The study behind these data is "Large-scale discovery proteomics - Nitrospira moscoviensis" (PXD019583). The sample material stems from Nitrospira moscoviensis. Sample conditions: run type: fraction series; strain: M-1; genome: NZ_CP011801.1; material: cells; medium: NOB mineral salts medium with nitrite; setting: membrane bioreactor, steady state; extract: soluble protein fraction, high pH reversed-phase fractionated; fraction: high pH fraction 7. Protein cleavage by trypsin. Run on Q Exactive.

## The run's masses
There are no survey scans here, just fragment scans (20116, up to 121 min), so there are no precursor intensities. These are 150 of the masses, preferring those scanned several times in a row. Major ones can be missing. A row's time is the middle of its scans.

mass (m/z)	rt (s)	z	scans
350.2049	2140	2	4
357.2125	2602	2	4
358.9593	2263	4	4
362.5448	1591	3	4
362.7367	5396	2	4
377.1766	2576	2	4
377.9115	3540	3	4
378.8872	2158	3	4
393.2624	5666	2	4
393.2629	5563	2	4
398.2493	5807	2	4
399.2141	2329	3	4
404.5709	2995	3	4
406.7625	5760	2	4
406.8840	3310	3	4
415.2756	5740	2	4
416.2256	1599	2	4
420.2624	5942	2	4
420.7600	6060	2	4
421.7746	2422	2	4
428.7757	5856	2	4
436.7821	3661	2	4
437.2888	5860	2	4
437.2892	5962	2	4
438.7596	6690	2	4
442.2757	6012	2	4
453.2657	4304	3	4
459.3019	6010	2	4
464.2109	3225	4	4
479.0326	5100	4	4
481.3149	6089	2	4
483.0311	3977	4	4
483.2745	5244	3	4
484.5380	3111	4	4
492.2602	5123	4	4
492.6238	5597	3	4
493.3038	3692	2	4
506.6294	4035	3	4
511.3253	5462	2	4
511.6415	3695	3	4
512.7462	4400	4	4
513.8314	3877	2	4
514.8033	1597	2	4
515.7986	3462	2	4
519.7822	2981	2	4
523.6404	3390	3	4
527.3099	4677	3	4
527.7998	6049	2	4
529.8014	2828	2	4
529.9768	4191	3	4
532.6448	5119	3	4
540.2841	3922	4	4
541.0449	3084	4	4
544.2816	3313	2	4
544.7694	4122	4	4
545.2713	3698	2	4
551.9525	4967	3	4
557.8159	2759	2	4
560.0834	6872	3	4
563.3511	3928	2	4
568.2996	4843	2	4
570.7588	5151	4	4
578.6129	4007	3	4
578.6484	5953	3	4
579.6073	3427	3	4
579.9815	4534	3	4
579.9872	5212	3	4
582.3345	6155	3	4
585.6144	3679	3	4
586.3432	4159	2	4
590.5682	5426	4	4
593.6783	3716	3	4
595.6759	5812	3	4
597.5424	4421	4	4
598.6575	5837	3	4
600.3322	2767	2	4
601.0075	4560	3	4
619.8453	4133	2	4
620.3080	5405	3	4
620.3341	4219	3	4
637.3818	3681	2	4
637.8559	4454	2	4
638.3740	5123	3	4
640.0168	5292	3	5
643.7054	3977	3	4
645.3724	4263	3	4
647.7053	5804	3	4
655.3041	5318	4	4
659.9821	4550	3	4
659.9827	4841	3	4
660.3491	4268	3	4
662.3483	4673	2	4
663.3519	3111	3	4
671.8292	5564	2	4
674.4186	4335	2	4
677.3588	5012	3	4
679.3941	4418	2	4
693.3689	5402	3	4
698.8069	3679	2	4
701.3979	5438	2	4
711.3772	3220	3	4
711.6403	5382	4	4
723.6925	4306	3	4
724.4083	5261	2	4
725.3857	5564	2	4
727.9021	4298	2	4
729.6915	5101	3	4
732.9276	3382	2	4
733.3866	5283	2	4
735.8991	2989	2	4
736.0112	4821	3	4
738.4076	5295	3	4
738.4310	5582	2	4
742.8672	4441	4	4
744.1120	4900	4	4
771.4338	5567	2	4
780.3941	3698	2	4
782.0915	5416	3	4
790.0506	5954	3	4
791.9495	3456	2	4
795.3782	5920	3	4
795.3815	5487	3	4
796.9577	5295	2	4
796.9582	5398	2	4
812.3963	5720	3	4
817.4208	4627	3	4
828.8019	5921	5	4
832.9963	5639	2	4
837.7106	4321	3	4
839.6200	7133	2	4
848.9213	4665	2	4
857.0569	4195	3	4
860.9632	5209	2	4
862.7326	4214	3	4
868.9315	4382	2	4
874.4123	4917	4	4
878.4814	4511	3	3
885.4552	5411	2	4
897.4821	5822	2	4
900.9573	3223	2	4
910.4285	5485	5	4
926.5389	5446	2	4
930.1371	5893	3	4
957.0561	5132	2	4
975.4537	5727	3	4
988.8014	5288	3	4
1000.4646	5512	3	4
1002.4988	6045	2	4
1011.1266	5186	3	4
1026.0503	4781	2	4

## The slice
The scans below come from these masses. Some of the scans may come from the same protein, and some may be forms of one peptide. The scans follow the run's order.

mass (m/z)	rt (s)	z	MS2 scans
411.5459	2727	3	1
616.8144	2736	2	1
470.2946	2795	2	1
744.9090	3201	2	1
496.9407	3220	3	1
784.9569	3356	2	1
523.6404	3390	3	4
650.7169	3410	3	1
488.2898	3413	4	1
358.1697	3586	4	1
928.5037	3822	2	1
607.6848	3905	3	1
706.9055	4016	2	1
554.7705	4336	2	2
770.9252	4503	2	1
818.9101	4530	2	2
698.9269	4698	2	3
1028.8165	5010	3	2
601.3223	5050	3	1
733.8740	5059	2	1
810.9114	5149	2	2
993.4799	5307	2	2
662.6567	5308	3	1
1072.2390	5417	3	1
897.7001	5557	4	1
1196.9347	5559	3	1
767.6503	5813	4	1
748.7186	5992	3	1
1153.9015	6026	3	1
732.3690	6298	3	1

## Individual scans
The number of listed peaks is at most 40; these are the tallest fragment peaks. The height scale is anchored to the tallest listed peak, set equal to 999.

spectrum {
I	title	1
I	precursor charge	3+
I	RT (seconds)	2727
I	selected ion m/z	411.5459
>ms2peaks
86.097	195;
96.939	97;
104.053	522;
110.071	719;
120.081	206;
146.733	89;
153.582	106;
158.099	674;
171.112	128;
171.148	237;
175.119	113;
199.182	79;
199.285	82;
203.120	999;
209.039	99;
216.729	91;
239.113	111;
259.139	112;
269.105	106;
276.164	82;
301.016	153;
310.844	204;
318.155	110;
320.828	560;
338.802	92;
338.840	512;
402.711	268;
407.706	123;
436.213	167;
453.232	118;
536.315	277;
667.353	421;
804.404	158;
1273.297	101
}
Assigned peaks: 175.119 = y(1) +R | 276.164 = y(2) +T | 536.315 = y(4) +FL | 667.353 = y(5) +M | 804.404 = y(6) +H | 402.711 = y(6)²⁺ | 453.232 = y(7)²⁺ +T | 259.139 = y(2)-NH3 | 203.120 = a(2) | 239.113 = TH internal | 269.105 = HM internal | 86.097 = imm L/I | 104.053 = imm M | 110.071 = imm H | 120.081 = imm F
Sequences that fit:
* MVPTHMFLTR (prob. 99%)
Source protein: Pyruvoyl-dependent arginine decarboxylase AaxB (pdaD, A0A0K2GIA2)

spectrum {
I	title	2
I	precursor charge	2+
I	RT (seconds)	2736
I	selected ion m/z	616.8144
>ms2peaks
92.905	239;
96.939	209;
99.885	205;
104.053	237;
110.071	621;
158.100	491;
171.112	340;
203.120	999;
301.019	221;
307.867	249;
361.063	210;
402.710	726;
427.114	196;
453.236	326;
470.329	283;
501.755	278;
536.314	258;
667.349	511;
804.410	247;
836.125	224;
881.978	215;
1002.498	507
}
The same neutral mass as scan 1, in a different charge state and at about the same time. Shared peaks include that scan's y(4), y(5), y(6), y(6)²⁺ and y(7)²⁺.
Assigned peaks: 536.314 = y(4) | 667.349 = y(5) +M | 804.410 = y(6) +H | 402.710 = y(6)²⁺ | 453.236 = y(7)²⁺ +T | 1002.498 = y(8) +P | 501.755 = y(8)²⁺ | 203.120 = a(2) | 104.053 = imm M | 110.071 = imm H
Sequences that fit:
* MVPTHMFLTR (prob. 99%)
Source protein: Pyruvoyl-dependent arginine decarboxylase AaxB (pdaD, A0A0K2GIA2)

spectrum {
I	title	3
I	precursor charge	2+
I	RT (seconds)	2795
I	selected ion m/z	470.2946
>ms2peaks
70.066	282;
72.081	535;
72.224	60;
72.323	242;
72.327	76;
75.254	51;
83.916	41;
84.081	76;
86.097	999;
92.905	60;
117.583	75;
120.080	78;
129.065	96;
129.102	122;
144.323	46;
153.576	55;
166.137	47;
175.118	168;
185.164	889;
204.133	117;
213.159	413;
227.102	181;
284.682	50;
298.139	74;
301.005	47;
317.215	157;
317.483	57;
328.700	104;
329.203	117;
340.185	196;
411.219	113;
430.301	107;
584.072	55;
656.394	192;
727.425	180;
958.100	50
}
Assigned peaks: 204.133 = y(2) +GK | 317.215 = y(3) +L | 430.301 = y(4) +L | 656.394 = y(6) +PE | 328.700 = y(6)²⁺ | 727.425 = y(7) +A | 213.159 = b(2) +VI | 129.102 = y(1)-H2O | 185.164 = a(2) | 227.102 = PE internal | 298.139 = APE internal | 340.185 = PEL internal | 411.219 = IAPE internal | 70.066 = imm P | 72.081 = imm V | 84.081 = imm K-NH3 | 86.097 = imm L/I
Sequences that fit:
* VIAPELLGK (prob. 99%)
Source protein: Enolase (eno, A0A0K2GFS9)

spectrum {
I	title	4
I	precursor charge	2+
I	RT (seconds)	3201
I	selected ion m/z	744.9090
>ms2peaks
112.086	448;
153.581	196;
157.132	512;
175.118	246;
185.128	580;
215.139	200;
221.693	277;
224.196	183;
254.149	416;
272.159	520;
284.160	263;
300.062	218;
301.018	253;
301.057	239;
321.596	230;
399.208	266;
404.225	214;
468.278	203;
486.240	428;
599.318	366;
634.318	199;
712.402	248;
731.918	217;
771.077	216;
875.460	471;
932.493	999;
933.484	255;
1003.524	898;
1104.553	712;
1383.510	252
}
Assigned peaks: 175.118 = y(1) +R | 399.208 = y(3) +SH | 486.240 = y(4) +S | 599.318 = y(5) +I | 712.402 = y(6) +L | 875.460 = y(7) +Y | 932.493 = y(8) +G | 1003.524 = y(9) +A | 185.128 = b(2) +IA | 272.159 = b(3) +S | 254.149 = b(3)-H2O | 468.278 = b(5)-H2O | 157.132 = a(2) | 215.139 = LT internal | 112.086 = imm R-NH3
Sequences that fit:
* IASLTAGYLISSHR (prob. 99%)
Source protein: Nicotinate-nucleotide--dimethylbenzimidazole phosphoribosyltransferase (cobT, A0A0K2GBR3)

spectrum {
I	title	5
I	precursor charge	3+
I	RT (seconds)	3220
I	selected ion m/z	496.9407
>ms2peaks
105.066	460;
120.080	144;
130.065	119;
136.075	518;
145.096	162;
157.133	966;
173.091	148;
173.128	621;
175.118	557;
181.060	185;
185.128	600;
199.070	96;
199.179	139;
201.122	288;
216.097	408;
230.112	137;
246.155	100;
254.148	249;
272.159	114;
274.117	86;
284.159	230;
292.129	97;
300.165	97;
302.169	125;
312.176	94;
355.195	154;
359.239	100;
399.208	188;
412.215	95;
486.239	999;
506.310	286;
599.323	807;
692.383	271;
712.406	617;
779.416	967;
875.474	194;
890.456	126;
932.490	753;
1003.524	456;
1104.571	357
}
Same neutral mass as scan 4, at another charge and at about the same time. Shared peaks include that scan's y(1), y(3), y(4), y(5), y(6), y(7), y(8) and y(9).
Assigned peaks: 175.118 = y(1) +R | 312.176 = y(2) +H | 399.208 = y(3) +S | 486.239 = y(4) +S | 599.323 = y(5) +I | 300.165 = y(5)²⁺ | 712.406 = y(6) +L | 875.474 = y(7) +Y | 932.490 = y(8) +G | 1003.524 = y(9) +A | 1104.571 = y(10) +T | 185.128 = b(2) +IA | 272.159 = b(3) +S | 254.148 = b(3)-H2O | 157.133 = a(2) | 145.096 = TA-CO internal | 173.091 = TA internal | 173.128 = SL-CO internal | 201.122 = SL internal | 230.112 = TAG internal | 284.159 = SLT-H2O internal | 292.129 = AGY internal | 302.169 = SLT internal | 136.075 = imm Y
Sequences that fit:
* IASLTAGYLISSHR (prob. 99%)
Source protein: Nicotinate-nucleotide--dimethylbenzimidazole phosphoribosyltransferase (cobT, A0A0K2GBR3)

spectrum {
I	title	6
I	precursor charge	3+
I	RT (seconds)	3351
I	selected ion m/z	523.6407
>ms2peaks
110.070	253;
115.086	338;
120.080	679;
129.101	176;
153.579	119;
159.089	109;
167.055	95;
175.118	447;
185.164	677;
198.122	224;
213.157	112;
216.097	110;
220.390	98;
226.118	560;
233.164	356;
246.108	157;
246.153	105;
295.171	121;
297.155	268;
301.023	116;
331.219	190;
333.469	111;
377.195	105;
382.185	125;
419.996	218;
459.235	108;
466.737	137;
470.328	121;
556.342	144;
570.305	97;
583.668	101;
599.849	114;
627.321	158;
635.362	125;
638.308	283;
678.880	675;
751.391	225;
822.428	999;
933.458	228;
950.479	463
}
Assigned peaks: 175.118 = y(1) +R | 331.219 = y(2) +R | 556.342 = y(10)²⁺ | 599.849 = y(11)²⁺ +S | 635.362 = y(12)²⁺ +A | 678.880 = y(13)²⁺ +S | 213.157 = b(2) +LV | 627.321 = y(5)-NH3 | 185.164 = a(2) | 246.108 = SAS internal
Sequences that fit:
* LVSASIGLAIPTDRR (prob. 90%)
Source protein: Pyruvoyl-dependent arginine decarboxylase AaxB (pdaD, A0A0K2GIA2)

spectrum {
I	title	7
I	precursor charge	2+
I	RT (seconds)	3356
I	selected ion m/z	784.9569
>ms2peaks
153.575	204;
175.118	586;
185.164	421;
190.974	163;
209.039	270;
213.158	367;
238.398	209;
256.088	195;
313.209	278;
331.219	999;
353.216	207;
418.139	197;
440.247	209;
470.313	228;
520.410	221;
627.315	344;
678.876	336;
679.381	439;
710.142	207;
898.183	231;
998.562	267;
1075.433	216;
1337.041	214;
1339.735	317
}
The same neutral mass as scan 6, in a different charge state and at about the same time. Recurring here: scan 6's b(2), y(1), y(2) and y(13)²⁺.
Assigned peaks: 175.118 = y(1) +R | 331.219 = y(2) +R | 998.562 = y(9) | 678.876 = y(13)²⁺ | 213.158 = b(2) +LV | 313.209 = y(2)-H2O | 627.315 = y(5)-NH3 | 1339.735 = y(13)-NH3 | 353.216 = b(4)-H2O | 440.247 = b(5)-H2O | 185.164 = a(2) | 679.381 = y(13)²⁺ 13C
Sequences that fit:
* LVSASIGLAIPTDRR (prob. 90%)
Source protein: Pyruvoyl-dependent arginine decarboxylase AaxB (pdaD, A0A0K2GIA2)

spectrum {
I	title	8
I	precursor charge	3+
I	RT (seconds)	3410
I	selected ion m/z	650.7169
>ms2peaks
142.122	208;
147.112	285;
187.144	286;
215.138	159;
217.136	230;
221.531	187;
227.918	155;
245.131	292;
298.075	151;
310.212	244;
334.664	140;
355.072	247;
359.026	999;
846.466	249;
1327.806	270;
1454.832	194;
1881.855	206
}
Assigned peaks: 147.112 = y(1) +K | 310.212 = y(5)²⁺ | 1327.806 = y(12) | 215.138 = b(2) +IT | 187.144 = a(2)
Sequences that fit:
* ITGITHPTGKPVEILFVK (prob. 60%)
Source protein: S-adenosylmethionine:tRNA ribosyltransferase-isomerase (queA, A0A0K2G8N3), if the peptide is right

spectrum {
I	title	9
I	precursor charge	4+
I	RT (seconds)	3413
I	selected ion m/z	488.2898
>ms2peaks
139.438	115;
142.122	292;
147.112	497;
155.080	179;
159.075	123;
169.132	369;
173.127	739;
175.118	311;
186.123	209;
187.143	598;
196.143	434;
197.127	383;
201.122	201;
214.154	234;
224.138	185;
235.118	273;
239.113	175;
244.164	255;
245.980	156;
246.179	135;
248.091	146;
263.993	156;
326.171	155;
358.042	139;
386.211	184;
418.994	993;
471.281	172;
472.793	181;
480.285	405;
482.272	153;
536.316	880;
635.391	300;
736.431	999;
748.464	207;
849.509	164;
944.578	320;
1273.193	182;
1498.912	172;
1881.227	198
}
Assigned peaks: 147.112 = y(1) +K | 246.179 = y(2) +V | 197.127 = y(3)²⁺ +F | 748.464 = y(6) +EIL | 944.578 = y(8) +PV | 472.793 = y(8)²⁺ | 482.272 = b(14)³⁺ | 187.143 = a(2) | 244.164 = a(3) | 326.171 = PVE internal
Sequences that fit:
* ITGITHPTGKPVEILFVK (prob. 90%)
Source protein: S-adenosylmethionine:tRNA ribosyltransferase-isomerase (queA, A0A0K2G8N3)

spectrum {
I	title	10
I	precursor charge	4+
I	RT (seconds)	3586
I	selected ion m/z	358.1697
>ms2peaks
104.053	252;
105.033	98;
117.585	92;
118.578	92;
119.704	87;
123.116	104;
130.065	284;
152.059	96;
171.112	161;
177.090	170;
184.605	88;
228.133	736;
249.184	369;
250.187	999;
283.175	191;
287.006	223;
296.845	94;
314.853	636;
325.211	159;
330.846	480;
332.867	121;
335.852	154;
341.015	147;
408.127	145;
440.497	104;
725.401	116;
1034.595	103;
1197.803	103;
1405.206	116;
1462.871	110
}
Assigned peaks: none made
Sequences that fit: unassigned

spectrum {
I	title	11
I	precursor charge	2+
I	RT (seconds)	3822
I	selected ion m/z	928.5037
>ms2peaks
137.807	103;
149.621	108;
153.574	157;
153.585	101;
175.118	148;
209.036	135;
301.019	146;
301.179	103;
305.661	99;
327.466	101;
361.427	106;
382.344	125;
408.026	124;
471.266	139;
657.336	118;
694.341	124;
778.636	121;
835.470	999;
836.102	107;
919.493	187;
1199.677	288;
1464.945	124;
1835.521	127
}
Assigned peaks: 175.118 = y(1) +R | 1199.677 = y(11) | 835.470 = y(15)²⁺ | 657.336 = b(6) | 919.493 = parent-H2O²⁺ | 471.266 = SNLR internal
Sequences that fit:
* ADSNLRPIPVVMLTSSR (prob. 60%)
Source protein: Signal transduction response regulator, receiver domain (NITMOv2_0154, A0A0K2G6V8), if the peptide is right

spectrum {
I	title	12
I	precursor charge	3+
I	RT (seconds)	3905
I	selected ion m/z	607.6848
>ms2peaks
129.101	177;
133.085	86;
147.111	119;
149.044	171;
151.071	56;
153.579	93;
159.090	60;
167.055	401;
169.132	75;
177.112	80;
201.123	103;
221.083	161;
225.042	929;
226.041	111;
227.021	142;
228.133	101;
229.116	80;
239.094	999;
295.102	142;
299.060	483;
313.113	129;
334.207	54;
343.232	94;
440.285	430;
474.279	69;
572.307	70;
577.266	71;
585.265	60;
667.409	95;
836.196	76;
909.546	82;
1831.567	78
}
Assigned peaks: 147.111 = y(1) +K | 343.232 = y(3) +PV | 440.285 = y(4) +P | 667.409 = y(6) +NL | 334.207 = y(6)²⁺ | 909.546 = y(8) +EL | 572.307 = b(5) | 129.101 = y(1)-H2O
Sequences that fit:
* IKNTDIVQELNLPPVK (prob. 90%)
Source protein: Iron-sulfur cluster assembly scaffold protein IscU (iscU, A0A0K2GID4)

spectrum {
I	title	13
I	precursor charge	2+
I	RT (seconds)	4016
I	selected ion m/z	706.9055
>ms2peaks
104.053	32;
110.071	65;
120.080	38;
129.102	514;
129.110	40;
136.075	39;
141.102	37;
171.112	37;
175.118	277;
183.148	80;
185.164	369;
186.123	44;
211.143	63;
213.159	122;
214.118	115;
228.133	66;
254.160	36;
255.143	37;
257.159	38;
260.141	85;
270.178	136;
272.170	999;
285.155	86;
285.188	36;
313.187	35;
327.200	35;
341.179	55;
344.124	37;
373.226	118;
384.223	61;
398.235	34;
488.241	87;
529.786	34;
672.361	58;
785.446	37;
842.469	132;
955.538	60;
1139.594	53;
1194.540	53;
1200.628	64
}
Compared with scan 7, this peptide measures about 156.10 Da lighter. Recurring here: that scan's b(2) and y(1). Shifted by that mass: scan 7's y(9) to 842.469 (y(8) here).
Assigned peaks: 175.118 = y(1) +R | 488.241 = y(4) +PTD | 672.361 = y(6) +AI | 785.446 = y(7) +L | 842.469 = y(8) +G | 955.538 = y(9) +I | 1200.628 = y(12) +SAS | 213.159 = b(2) +LV | 384.223 = y(7)-H2O²⁺ | 185.164 = a(2)
Sequences that fit:
* LVSASIGLAIPTDR (prob. 99%)
Source protein: Pyruvoyl-dependent arginine decarboxylase AaxB (pdaD, A0A0K2GIA2)

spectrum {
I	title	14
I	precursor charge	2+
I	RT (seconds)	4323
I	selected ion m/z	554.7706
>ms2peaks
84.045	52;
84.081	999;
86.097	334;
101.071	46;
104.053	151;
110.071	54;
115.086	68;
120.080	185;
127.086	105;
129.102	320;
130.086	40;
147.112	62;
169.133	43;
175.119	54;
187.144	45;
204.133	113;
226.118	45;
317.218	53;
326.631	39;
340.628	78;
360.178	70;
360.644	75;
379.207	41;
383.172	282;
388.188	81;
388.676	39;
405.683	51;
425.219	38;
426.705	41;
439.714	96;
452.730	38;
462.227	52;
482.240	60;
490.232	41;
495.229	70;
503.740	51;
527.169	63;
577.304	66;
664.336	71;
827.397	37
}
Assigned peaks: 175.119 = y(1) +R | 482.240 = y(9)-NH3²⁺ | 101.071 = a(2) | 84.045 = imm E-H2O | 86.097 = imm L/I | 120.080 = imm F
Sequences that fit:
* AGFSGEGTLNR (prob. 45%)
Source protein: Lipid/polyisoprenoid-binding YceI-like domain-containing protein (NITMOv2_4544, A0A0K2GIZ7), if the peptide is right

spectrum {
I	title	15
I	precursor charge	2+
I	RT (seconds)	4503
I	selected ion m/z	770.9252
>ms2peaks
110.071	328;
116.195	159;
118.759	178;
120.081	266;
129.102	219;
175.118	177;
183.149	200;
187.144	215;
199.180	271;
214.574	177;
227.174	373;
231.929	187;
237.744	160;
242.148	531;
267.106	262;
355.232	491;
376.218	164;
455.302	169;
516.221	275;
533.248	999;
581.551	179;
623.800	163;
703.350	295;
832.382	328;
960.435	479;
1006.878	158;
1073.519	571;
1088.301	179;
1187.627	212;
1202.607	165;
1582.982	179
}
Assigned peaks: 175.118 = y(1) +R | 533.248 = y(4) +PC(cam)T | 703.350 = y(6) +AV | 227.174 = b(2) +IL | 355.232 = b(3) +Q | 516.221 = y(4)-NH3 | 199.180 = a(2)
Sequences that fit:
* ILQLLQEAVPC(cam)TR (prob. 99%)
Source protein: Transcriptional regulator (Modular protein) (NITMOv2_0517, A0A0K2G7M7)

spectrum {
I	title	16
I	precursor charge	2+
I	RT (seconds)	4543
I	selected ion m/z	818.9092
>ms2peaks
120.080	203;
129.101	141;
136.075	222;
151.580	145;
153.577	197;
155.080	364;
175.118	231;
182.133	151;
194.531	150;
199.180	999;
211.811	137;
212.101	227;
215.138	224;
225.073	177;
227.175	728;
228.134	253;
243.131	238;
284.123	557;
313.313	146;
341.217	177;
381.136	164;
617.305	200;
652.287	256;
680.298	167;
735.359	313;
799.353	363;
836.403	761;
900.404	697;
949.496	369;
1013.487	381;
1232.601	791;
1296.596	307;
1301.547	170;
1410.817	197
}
Assigned peaks: 175.118 = y(1) +R | 652.287 = y(5) | 799.353 = y(6) +F | 900.404 = y(7) +T | 1013.487 = y(8) +I | 1296.596 = y(11) +PGE | 227.175 = b(2) +LL | 341.217 = b(3) +N | 735.359 = y(6)-CH4SO | 836.403 = y(7)-CH4SO | 1232.601 = y(11)-CH4SO | 199.180 = a(2) | 155.080 = PG internal | 212.101 = NP internal | 215.138 = IT internal | 228.134 = LN internal | 243.131 = EI internal | 284.123 = PGE internal | 120.080 = imm F
Sequences that fit:
* LLNPGEITFC(cam)VM(ox)AR (prob. 99%)
Source protein: Pyruvoyl-dependent arginine decarboxylase AaxB (pdaD, A0A0K2GIA2)

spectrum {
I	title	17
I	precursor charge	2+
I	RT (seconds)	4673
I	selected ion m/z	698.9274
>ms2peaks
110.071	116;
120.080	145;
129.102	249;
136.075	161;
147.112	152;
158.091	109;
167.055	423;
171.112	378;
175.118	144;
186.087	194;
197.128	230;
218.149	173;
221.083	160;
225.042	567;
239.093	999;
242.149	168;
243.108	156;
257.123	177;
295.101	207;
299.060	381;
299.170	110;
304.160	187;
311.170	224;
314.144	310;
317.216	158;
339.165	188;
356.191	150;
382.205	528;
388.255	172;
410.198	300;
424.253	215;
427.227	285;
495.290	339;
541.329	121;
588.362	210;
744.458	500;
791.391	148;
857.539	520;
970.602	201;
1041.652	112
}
Assigned peaks: 147.112 = y(1) +K | 218.149 = y(2) +A | 317.216 = y(3) +V | 388.255 = y(4) +A | 588.362 = y(6) +SL | 744.458 = y(8) +GV | 857.539 = y(9) +L | 1041.652 = y(11) +AI | 171.112 = b(2) +LG | 242.149 = b(3) +A | 356.191 = b(4) +N | 427.227 = b(5) +A | 129.102 = y(1)-H2O | 339.165 = b(4)-NH3 | 410.198 = b(5)-NH3 | 243.108 = GAN internal | 257.123 = ANA internal | 299.170 = NAI internal | 314.144 = GANA internal
Sequences that fit:
* LGANAILGVSLAVAK (prob. 99%)
Source protein: Enolase (eno, A0A0K2GFS9)

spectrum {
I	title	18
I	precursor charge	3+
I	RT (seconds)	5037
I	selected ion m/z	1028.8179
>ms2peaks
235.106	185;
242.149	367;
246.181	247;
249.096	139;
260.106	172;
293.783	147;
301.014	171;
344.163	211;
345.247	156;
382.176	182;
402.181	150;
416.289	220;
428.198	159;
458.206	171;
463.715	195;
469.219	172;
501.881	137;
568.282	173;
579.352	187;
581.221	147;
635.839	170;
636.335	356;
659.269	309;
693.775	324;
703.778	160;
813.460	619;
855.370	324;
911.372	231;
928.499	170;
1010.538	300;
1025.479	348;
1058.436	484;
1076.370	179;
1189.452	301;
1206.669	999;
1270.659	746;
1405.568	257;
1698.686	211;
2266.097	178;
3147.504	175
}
Assigned peaks: none made
Sequences that fit: no confident match

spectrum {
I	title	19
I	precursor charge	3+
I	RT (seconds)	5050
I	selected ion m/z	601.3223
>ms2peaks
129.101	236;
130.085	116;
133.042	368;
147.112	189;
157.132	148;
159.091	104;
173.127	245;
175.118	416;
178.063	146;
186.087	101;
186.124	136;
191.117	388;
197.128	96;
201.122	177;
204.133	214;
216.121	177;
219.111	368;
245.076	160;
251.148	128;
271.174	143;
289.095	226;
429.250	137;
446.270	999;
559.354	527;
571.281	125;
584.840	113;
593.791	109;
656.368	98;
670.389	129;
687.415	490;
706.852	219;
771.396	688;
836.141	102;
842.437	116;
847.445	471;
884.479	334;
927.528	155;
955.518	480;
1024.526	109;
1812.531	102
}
Assigned peaks: 175.118 = y(1) +R | 446.270 = y(4) +SAI | 559.354 = y(5) +I | 687.415 = y(6) +Q | 847.445 = y(7) +C(cam) | 201.122 = b(2) +SL | 656.368 = b(6) | 771.396 = b(7) +D | 884.479 = b(8) +L | 955.518 = b(9) +A | 271.174 = y(2)-NH3 | 670.389 = y(6)-NH3 | 173.127 = a(2) | 245.076 = ED internal | 289.095 = C(cam)Q internal | 133.042 = imm C(cam)
Sequences that fit:
* SLGRLEDLAC(cam)QISAIR (prob. 99%)
Source protein: Nicotinate-nucleotide--dimethylbenzimidazole phosphoribosyltransferase (cobT, A0A0K2GBR3)

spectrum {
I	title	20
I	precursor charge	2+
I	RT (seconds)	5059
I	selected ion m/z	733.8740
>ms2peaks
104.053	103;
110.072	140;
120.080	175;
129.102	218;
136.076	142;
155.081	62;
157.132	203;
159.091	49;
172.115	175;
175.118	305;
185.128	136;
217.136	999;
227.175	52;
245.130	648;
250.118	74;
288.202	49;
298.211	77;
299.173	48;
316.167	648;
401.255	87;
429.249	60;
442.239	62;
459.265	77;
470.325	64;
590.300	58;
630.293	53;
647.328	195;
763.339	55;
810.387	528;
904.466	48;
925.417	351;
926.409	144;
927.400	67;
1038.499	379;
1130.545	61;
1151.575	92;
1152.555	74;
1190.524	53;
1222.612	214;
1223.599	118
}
Assigned peaks: 175.118 = y(1) +R | 288.202 = y(2) +L | 459.265 = y(4) +GN | 590.300 = y(5) +M | 647.328 = y(6) +G | 810.387 = y(7) +Y | 925.417 = y(8) +D | 1038.499 = y(9) +I | 1151.575 = y(10) +I | 1222.612 = y(11) +A | 245.130 = b(2) +MI | 316.167 = b(3) +A | 429.249 = b(4) +I | 442.239 = y(4)-NH3 | 630.293 = y(6)-NH3 | 217.136 = a(2) | 401.255 = a(4) | 157.132 = IA-CO internal | 185.128 = IA internal | 227.175 = II internal | 298.211 = IAI internal | 104.053 = imm M | 136.076 = imm Y
Sequences that fit:
* MIAIIDYGMGNLR (prob. 99%)
Source protein: Imidazole glycerol phosphate synthase subunit HisH (hisH, A0A0K2G8K5)

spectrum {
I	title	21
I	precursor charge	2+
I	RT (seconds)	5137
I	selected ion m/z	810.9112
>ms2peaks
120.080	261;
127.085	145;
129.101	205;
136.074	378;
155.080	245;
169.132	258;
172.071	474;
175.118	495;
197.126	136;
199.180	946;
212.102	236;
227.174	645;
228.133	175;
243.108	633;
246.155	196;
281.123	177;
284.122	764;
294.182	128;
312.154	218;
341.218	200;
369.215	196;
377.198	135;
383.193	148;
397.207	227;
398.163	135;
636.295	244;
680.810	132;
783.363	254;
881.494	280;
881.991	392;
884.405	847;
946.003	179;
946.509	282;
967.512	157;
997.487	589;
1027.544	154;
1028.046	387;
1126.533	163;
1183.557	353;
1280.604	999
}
Compared with scan 16, the neutral mass is about 16.00 Da lighter. Recurring here: that scan's b(2), b(3) and y(1). Shifted by that mass: that scan's y(5) to 636.295, y(6) to 783.363, y(7) to 884.405, y(8) to 997.487, y(11) to 1280.604.
Assigned peaks: 175.118 = y(1) +R | 246.155 = y(2) +A | 377.198 = y(3) +M | 636.295 = y(5) +C(cam)V | 783.363 = y(6) +F | 884.405 = y(7) +T | 997.487 = y(8) +I | 1126.533 = y(9) +E | 1183.557 = y(10) +G | 1280.604 = y(11) +P | 227.174 = b(2) +LL | 341.218 = b(3) +N | 967.512 = b(9)-H2O | 199.180 = a(2) | 127.085 = PG-CO internal | 155.080 = PG internal | 212.102 = NP internal | 228.133 = LN internal | 284.122 = PGE internal | 397.207 = PGEI internal | 398.163 = NPGE internal | 120.080 = imm F
Sequences that fit:
* LLNPGEITFC(cam)VMAR (prob. 99%)
Source protein: Pyruvoyl-dependent arginine decarboxylase AaxB (pdaD, A0A0K2GIA2)

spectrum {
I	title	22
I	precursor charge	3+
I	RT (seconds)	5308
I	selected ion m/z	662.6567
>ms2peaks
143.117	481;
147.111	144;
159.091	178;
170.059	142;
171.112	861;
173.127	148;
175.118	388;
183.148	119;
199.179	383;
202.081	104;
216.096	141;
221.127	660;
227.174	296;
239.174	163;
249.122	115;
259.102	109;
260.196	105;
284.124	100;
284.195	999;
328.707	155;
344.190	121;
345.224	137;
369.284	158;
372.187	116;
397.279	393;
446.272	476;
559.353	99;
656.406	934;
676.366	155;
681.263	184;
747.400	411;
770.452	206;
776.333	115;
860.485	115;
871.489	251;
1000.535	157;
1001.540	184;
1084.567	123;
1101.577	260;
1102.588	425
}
Assigned peaks: 147.111 = y(1) +K | 260.196 = y(2) +L | 446.272 = y(3) +W | 676.366 = y(5) +TE | 747.400 = y(6) +A | 860.485 = y(7) +L | 249.122 = b(2) +TF | 681.263 = b(7) | 776.333 = b(8)-H2O | 221.127 = a(2) | 216.096 = GSA internal | 159.091 = imm W
Sequences that fit:
* TFGC(cam)GSAIASSSLATEWLK (prob. 90%)
Source protein: Iron-sulfur cluster assembly scaffold protein IscU (iscU, A0A0K2GID4)
Probable second peptide in the scan: AVLLIGSNITETNPLTAVR, 3+, precursor 661.38. Ions: 171.112 = b(2) | 175.118 = y(1) | 284.195 = b(3) | 345.224 = y(3) | 397.279 = b(4) | 559.353 = y(5) | 656.406 = y(6) | 770.452 = y(7) | 1000.535 = y(9)

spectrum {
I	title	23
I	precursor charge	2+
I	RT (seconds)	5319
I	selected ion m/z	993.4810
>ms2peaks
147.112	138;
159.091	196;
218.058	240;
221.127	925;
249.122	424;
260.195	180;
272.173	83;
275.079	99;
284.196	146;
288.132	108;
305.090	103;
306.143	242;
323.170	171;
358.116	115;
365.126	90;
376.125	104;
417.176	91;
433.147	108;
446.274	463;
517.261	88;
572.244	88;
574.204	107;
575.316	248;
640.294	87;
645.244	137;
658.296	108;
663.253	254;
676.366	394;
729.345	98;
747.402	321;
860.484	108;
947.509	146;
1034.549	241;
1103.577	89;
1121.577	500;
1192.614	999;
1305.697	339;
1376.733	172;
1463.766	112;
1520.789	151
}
The same neutral mass as scan 22, at another charge and at about the same time. The peaks in common include that scan's b(2), y(1), y(2), y(3), y(5), y(6) and y(7).
Assigned peaks: 147.112 = y(1) +K | 260.195 = y(2) +L | 446.274 = y(3) +W | 575.316 = y(4) +E | 676.366 = y(5) +T | 747.402 = y(6) +A | 860.484 = y(7) +L | 947.509 = y(8) +S | 1034.549 = y(9) +S | 1121.577 = y(10) +S | 1192.614 = y(11) +A | 1305.697 = y(12) +I | 1376.733 = y(13) +A | 1463.766 = y(14) +S | 1520.789 = y(15) +G | 249.122 = b(2) +TF | 306.143 = b(3) +G | 1103.577 = y(10)-H2O | 288.132 = b(3)-H2O | 663.253 = b(7)-H2O | 221.127 = a(2) | 218.058 = GC(cam) internal | 275.079 = GC(cam)G internal | 305.090 = C(cam)GS internal | 365.126 = FGC(cam) internal | 376.125 = C(cam)GSA internal | 417.176 = TEW internal | 159.091 = imm W
Sequences that fit:
* TFGC(cam)GSAIASSSLATEWLK (prob. 99%)
Source protein: Iron-sulfur cluster assembly scaffold protein IscU (iscU, A0A0K2GID4)

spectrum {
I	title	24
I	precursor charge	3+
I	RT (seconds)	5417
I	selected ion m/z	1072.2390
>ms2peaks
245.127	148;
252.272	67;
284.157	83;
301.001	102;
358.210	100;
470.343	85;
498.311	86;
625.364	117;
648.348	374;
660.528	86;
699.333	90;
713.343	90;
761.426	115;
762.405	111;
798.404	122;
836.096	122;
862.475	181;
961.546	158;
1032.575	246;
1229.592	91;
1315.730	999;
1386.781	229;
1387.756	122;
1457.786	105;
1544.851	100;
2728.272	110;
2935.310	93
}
Assigned peaks: 648.348 = y(6) | 761.426 = y(7) +L | 862.475 = y(8) +T | 961.546 = y(9) +V | 1032.575 = y(10) +A | 1315.730 = y(13) +PSV | 1386.781 = y(14) +A | 1457.786 = y(15) +A | 1544.851 = y(16) +S | 699.333 = b(7)-H2O | 798.404 = b(8)-H2O | 762.405 = b(15)-H2O²⁺ | 245.127 = PF internal | 358.210 = PFI internal | 625.364 = PAPFIV internal
Sequences that fit:
* VKSEDGTVPAPFIVTQSAAPSVAVTLPATGFR selected as M+1 (prob. 90%)
Source protein: N-acetylmuramoyl-L-alanine amidase (NITMOv2_3464, A0A0K2GFY4)

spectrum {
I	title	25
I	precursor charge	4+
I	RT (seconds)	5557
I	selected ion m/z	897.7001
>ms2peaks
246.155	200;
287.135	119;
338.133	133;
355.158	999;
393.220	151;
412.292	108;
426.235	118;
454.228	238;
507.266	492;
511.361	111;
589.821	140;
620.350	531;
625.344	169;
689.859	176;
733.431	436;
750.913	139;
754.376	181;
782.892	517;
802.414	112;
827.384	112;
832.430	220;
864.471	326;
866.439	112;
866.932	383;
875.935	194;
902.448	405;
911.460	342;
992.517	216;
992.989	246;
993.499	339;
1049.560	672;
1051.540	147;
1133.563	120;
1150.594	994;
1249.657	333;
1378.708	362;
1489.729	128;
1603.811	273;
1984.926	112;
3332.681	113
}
Assigned peaks: 246.155 = y(2) +AR | 393.220 = y(3) +F | 507.266 = y(4) +N | 620.350 = y(5) +L | 733.431 = y(6) +L | 864.471 = y(7) +M | 992.517 = y(8) +Q | 1049.560 = y(9) +G | 1150.594 = y(10) +T | 1603.811 = y(14) | 802.414 = y(14)²⁺ | 412.292 = b(4) | 511.361 = b(5) +V | 589.821 = b(12)²⁺ | 1249.657 = b(13) +A | 625.344 = b(13)²⁺ | 1378.708 = b(14) +E | 689.859 = b(14)²⁺ | 754.376 = b(15)²⁺ +E | 782.892 = b(16)²⁺ +G | 832.430 = b(17)²⁺ +V | 875.935 = b(18)²⁺ +S | 911.460 = b(19)²⁺ +A | 992.989 = b(20)²⁺ +Y | 1133.563 = y(10)-NH3 | 1489.729 = b(15)-H2O | 866.932 = b(18)-H2O²⁺ | 902.448 = b(19)-H2O²⁺ | 287.135 = TGQ internal | 355.158 = PQE internal | 454.228 = PQEV internal | 993.499 = b(20)²⁺ 13C
Sequences that fit:
* KAIVVMGADHGVAEEGVSAYPQEVTGQMLLNFAR (prob. 99%)
Source protein: Nicotinate-nucleotide--dimethylbenzimidazole phosphoribosyltransferase (cobT, A0A0K2GBR3)

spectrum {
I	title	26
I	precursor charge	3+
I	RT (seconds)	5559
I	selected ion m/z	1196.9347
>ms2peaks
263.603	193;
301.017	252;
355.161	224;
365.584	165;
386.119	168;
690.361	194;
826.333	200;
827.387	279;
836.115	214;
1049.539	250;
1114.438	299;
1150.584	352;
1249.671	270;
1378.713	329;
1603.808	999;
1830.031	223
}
Assigned peaks: 1049.539 = y(9) | 1150.584 = y(10) +T | 1603.808 = y(14) | 1249.671 = b(13) | 1378.713 = b(14) +E
Sequences that fit:
* KAIVVMGADHGVAEEGVSAYPQEVTGQMLLNFAR selected as M+1 (prob. 60%)
Source protein: Nicotinate-nucleotide--dimethylbenzimidazole phosphoribosyltransferase (cobT, A0A0K2GBR3), if the peptide is right

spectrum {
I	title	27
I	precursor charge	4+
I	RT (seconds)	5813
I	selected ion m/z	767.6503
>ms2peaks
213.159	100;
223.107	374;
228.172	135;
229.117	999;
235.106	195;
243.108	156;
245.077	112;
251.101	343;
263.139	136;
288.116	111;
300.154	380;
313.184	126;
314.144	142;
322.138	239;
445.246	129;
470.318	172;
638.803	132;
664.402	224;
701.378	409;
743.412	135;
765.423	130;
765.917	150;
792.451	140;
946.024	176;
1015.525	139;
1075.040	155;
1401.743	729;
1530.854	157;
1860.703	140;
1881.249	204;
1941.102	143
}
Assigned peaks: 664.402 = y(6) | 792.451 = y(7) +Q | 1401.743 = y(12) | 701.378 = y(12)²⁺ | 765.423 = y(13)²⁺ +K | 946.024 = y(16)²⁺ +YVV | 229.117 = b(2) +DL | 300.154 = b(3) +A | 228.172 = y(2)-H2O | 223.107 = SY-CO internal | 235.106 = YA internal | 243.108 = GAN internal | 251.101 = SY internal | 263.139 = YV internal | 288.116 = AES internal | 313.184 = ALGA internal | 314.144 = GANA internal | 322.138 = SYA internal
Sequences that fit:
* DLAESYALGANAYVVKPVEFHQFLSAVK selected as M+1 (prob. 85%)
Source protein: Signal transduction response regulator, receiver domain (NITMOv2_0154, A0A0K2G6V8)

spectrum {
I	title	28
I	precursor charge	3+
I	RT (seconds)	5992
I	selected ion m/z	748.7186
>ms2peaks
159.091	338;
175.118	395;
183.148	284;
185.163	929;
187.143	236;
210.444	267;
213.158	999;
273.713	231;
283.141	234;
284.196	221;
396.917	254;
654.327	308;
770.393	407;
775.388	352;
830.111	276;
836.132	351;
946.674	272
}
Assigned peaks: 175.118 = y(1) +R | 770.393 = y(6) | 213.158 = b(2) +IV | 185.163 = a(2) | 284.196 = VLA internal
Sequences that fit:
* IVLAC(cam)SFGAEDVVLLDMVHR (prob. 60%)
Source protein: Adenosine 5'-phosphosulfate reductase (cysH, A0A0K2G739), if the peptide is right

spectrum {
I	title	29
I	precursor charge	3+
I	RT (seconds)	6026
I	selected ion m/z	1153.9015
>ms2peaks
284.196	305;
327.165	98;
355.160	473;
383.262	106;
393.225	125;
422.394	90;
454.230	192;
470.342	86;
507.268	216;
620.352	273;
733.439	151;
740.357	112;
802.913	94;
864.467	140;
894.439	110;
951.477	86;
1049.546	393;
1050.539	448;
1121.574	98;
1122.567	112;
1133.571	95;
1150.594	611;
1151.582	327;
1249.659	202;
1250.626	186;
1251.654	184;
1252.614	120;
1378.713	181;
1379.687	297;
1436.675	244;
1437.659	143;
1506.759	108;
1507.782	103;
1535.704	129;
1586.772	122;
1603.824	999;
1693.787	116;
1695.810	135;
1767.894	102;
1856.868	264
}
Against scan 25, the neutral mass is about 128.09 Da lighter. The peaks in common include scan 25's y(3), y(4), y(5), y(6), y(7), y(9), y(10) and y(14). Shifted by that mass: scan 25's b(4) to 284.196 (b(3) here), b(5) to 383.262 (b(4) here), b(13) to 1121.574 (b(12) here), b(14) to 1250.626 (b(13) here).
Assigned peaks: 393.225 = y(3) +FAR | 507.268 = y(4) +N | 620.352 = y(5) +L | 733.439 = y(6) +L | 864.467 = y(7) +M | 1049.546 = y(9) +GQ | 1150.594 = y(10) +T | 1249.659 = y(11) +V | 1378.713 = y(12) +E | 1506.759 = y(13) +Q | 1603.824 = y(14) +P | 284.196 = b(3) +AIV | 383.262 = b(4) +V | 894.439 = b(9) | 951.477 = b(10) +G | 1050.539 = b(11) +V | 1121.574 = b(12) +A | 1250.626 = b(13) +E | 1379.687 = b(14) +E | 1436.675 = b(15) +G | 1856.868 = b(19) | 1133.571 = y(10)-NH3 | 1586.772 = y(14)-NH3 | 355.160 = PQE internal | 454.230 = PQEV internal
Sequences that fit:
* AIVVMGADHGVAEEGVSAYPQEVTGQMLLNFAR (prob. 99%)
Source protein: Nicotinate-nucleotide--dimethylbenzimidazole phosphoribosyltransferase (cobT, A0A0K2GBR3)

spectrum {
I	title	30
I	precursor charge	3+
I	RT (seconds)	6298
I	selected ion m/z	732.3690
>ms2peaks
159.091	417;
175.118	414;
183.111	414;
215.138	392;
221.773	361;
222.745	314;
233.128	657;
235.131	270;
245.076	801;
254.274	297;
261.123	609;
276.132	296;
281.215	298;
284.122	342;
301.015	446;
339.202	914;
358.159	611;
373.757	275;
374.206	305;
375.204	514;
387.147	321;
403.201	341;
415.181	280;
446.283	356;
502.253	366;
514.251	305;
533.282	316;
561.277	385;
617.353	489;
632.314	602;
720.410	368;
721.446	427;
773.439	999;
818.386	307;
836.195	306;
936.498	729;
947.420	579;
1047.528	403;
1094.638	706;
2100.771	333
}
Assigned peaks: 617.353 = y(5) | 773.439 = y(7) +GV | 936.498 = y(8) +Y | 561.277 = b(5) | 632.314 = b(6) +A | 818.386 = b(8) +AD | 947.420 = b(9) +E | 1047.528 = y(9)-NH3 | 533.282 = a(5) | 276.132 = GAF internal | 358.159 = DEL internal | 387.147 = AADE internal | 159.091 = imm W
Sequences that fit:
* WGAFVAADELAQYGVDELLK (prob. 90%)
Source protein: Lipoprotein (NITMOv2_0841, A0A0K2G8H7)

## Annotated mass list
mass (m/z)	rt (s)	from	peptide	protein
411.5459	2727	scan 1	MVPTHMFLTR	pdaD
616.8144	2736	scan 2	MVPTHMFLTR	pdaD
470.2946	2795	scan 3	VIAPELLGK	eno
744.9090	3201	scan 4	IASLTAGYLISSHR	cobT
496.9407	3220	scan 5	IASLTAGYLISSHR	cobT
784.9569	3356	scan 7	LVSASIGLAIPTDRR	pdaD
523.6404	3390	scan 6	LVSASIGLAIPTDRR	pdaD
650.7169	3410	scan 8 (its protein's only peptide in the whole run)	ITGITHPTGKPVEILFVK (uncertain)	queA, if the peptide is right (rests on one peptide)
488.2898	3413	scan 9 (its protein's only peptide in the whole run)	ITGITHPTGKPVEILFVK	queA (rests on one peptide)
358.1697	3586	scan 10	unassigned	-
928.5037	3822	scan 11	ADSNLRPIPVVMLTSSR (uncertain)	Signal transduction response regulator, receiver domain (A0A0K2G6V8), if the peptide is right
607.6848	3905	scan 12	IKNTDIVQELNLPPVK	iscU
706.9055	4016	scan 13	LVSASIGLAIPTDR	pdaD
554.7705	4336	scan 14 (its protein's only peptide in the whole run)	AGFSGEGTLNR (only a guess)	Lipid/polyisoprenoid-binding YceI-like domain-containing protein (A0A0K2GIZ7), if the peptide is right (rests on one peptide)
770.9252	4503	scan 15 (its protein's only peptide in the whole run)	ILQLLQEAVPC(cam)TR	Transcriptional regulator (Modular protein) (A0A0K2G7M7) (rests on one peptide)
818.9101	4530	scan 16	LLNPGEITFC(cam)VM(ox)AR	pdaD
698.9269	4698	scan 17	LGANAILGVSLAVAK	eno
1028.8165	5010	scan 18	unassigned	-
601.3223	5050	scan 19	SLGRLEDLAC(cam)QISAIR	cobT
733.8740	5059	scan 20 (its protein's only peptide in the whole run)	MIAIIDYGMGNLR	hisH (rests on one peptide)
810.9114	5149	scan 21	LLNPGEITFC(cam)VMAR	pdaD
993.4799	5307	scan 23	TFGC(cam)GSAIASSSLATEWLK	iscU
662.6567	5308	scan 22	TFGC(cam)GSAIASSSLATEWLK	iscU
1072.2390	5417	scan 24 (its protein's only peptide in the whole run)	VKSEDGTVPAPFIVTQSAAPSVAVTLPATGFR selected as M+1	N-acetylmuramoyl-L-alanine amidase (A0A0K2GFY4) (rests on one peptide)
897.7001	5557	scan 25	KAIVVMGADHGVAEEGVSAYPQEVTGQMLLNFAR	cobT
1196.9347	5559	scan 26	KAIVVMGADHGVAEEGVSAYPQEVTGQMLLNFAR selected as M+1 (uncertain)	cobT, if the peptide is right
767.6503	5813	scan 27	DLAESYALGANAYVVKPVEFHQFLSAVK selected as M+1	Signal transduction response regulator, receiver domain (A0A0K2G6V8)
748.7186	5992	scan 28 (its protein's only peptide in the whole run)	IVLAC(cam)SFGAEDVVLLDMVHR (uncertain)	cysH, if the peptide is right (rests on one peptide)
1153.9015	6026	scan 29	AIVVMGADHGVAEEGVSAYPQEVTGQMLLNFAR	cobT
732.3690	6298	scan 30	WGAFVAADELAQYGVDELLK	Lipoprotein (A0A0K2G8H7)

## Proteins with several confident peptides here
- Scans 1, 2, 6, 7, 13, 16 and 21: 4 peptides of Pyruvoyl-dependent arginine decarboxylase AaxB (pdaD, A0A0K2GIA2). These scans cover residues 1-10, 58-71 and 80-94 of its 189 residues.
- Scans 3 and 17: 2 peptides of Enolase (eno, A0A0K2GFS9). These scans cover residues 74-82 and 106-120 of its 428 residues.
- Scans 4, 5, 19, 25 and 29: 4 peptides of Nicotinate-nucleotide--dimethylbenzimidazole phosphoribosyltransferase (cobT, A0A0K2GBR3). These scans cover residues 35-50, 60-93 and 278-291 of its 352 residues. Scan 26 may belong here too.
- Scans 12, 22 and 23: 2 peptides of Iron-sulfur cluster assembly scaffold protein IscU (iscU, A0A0K2GID4). These scans cover residues 59-77 and 87-102 of its 136 residues.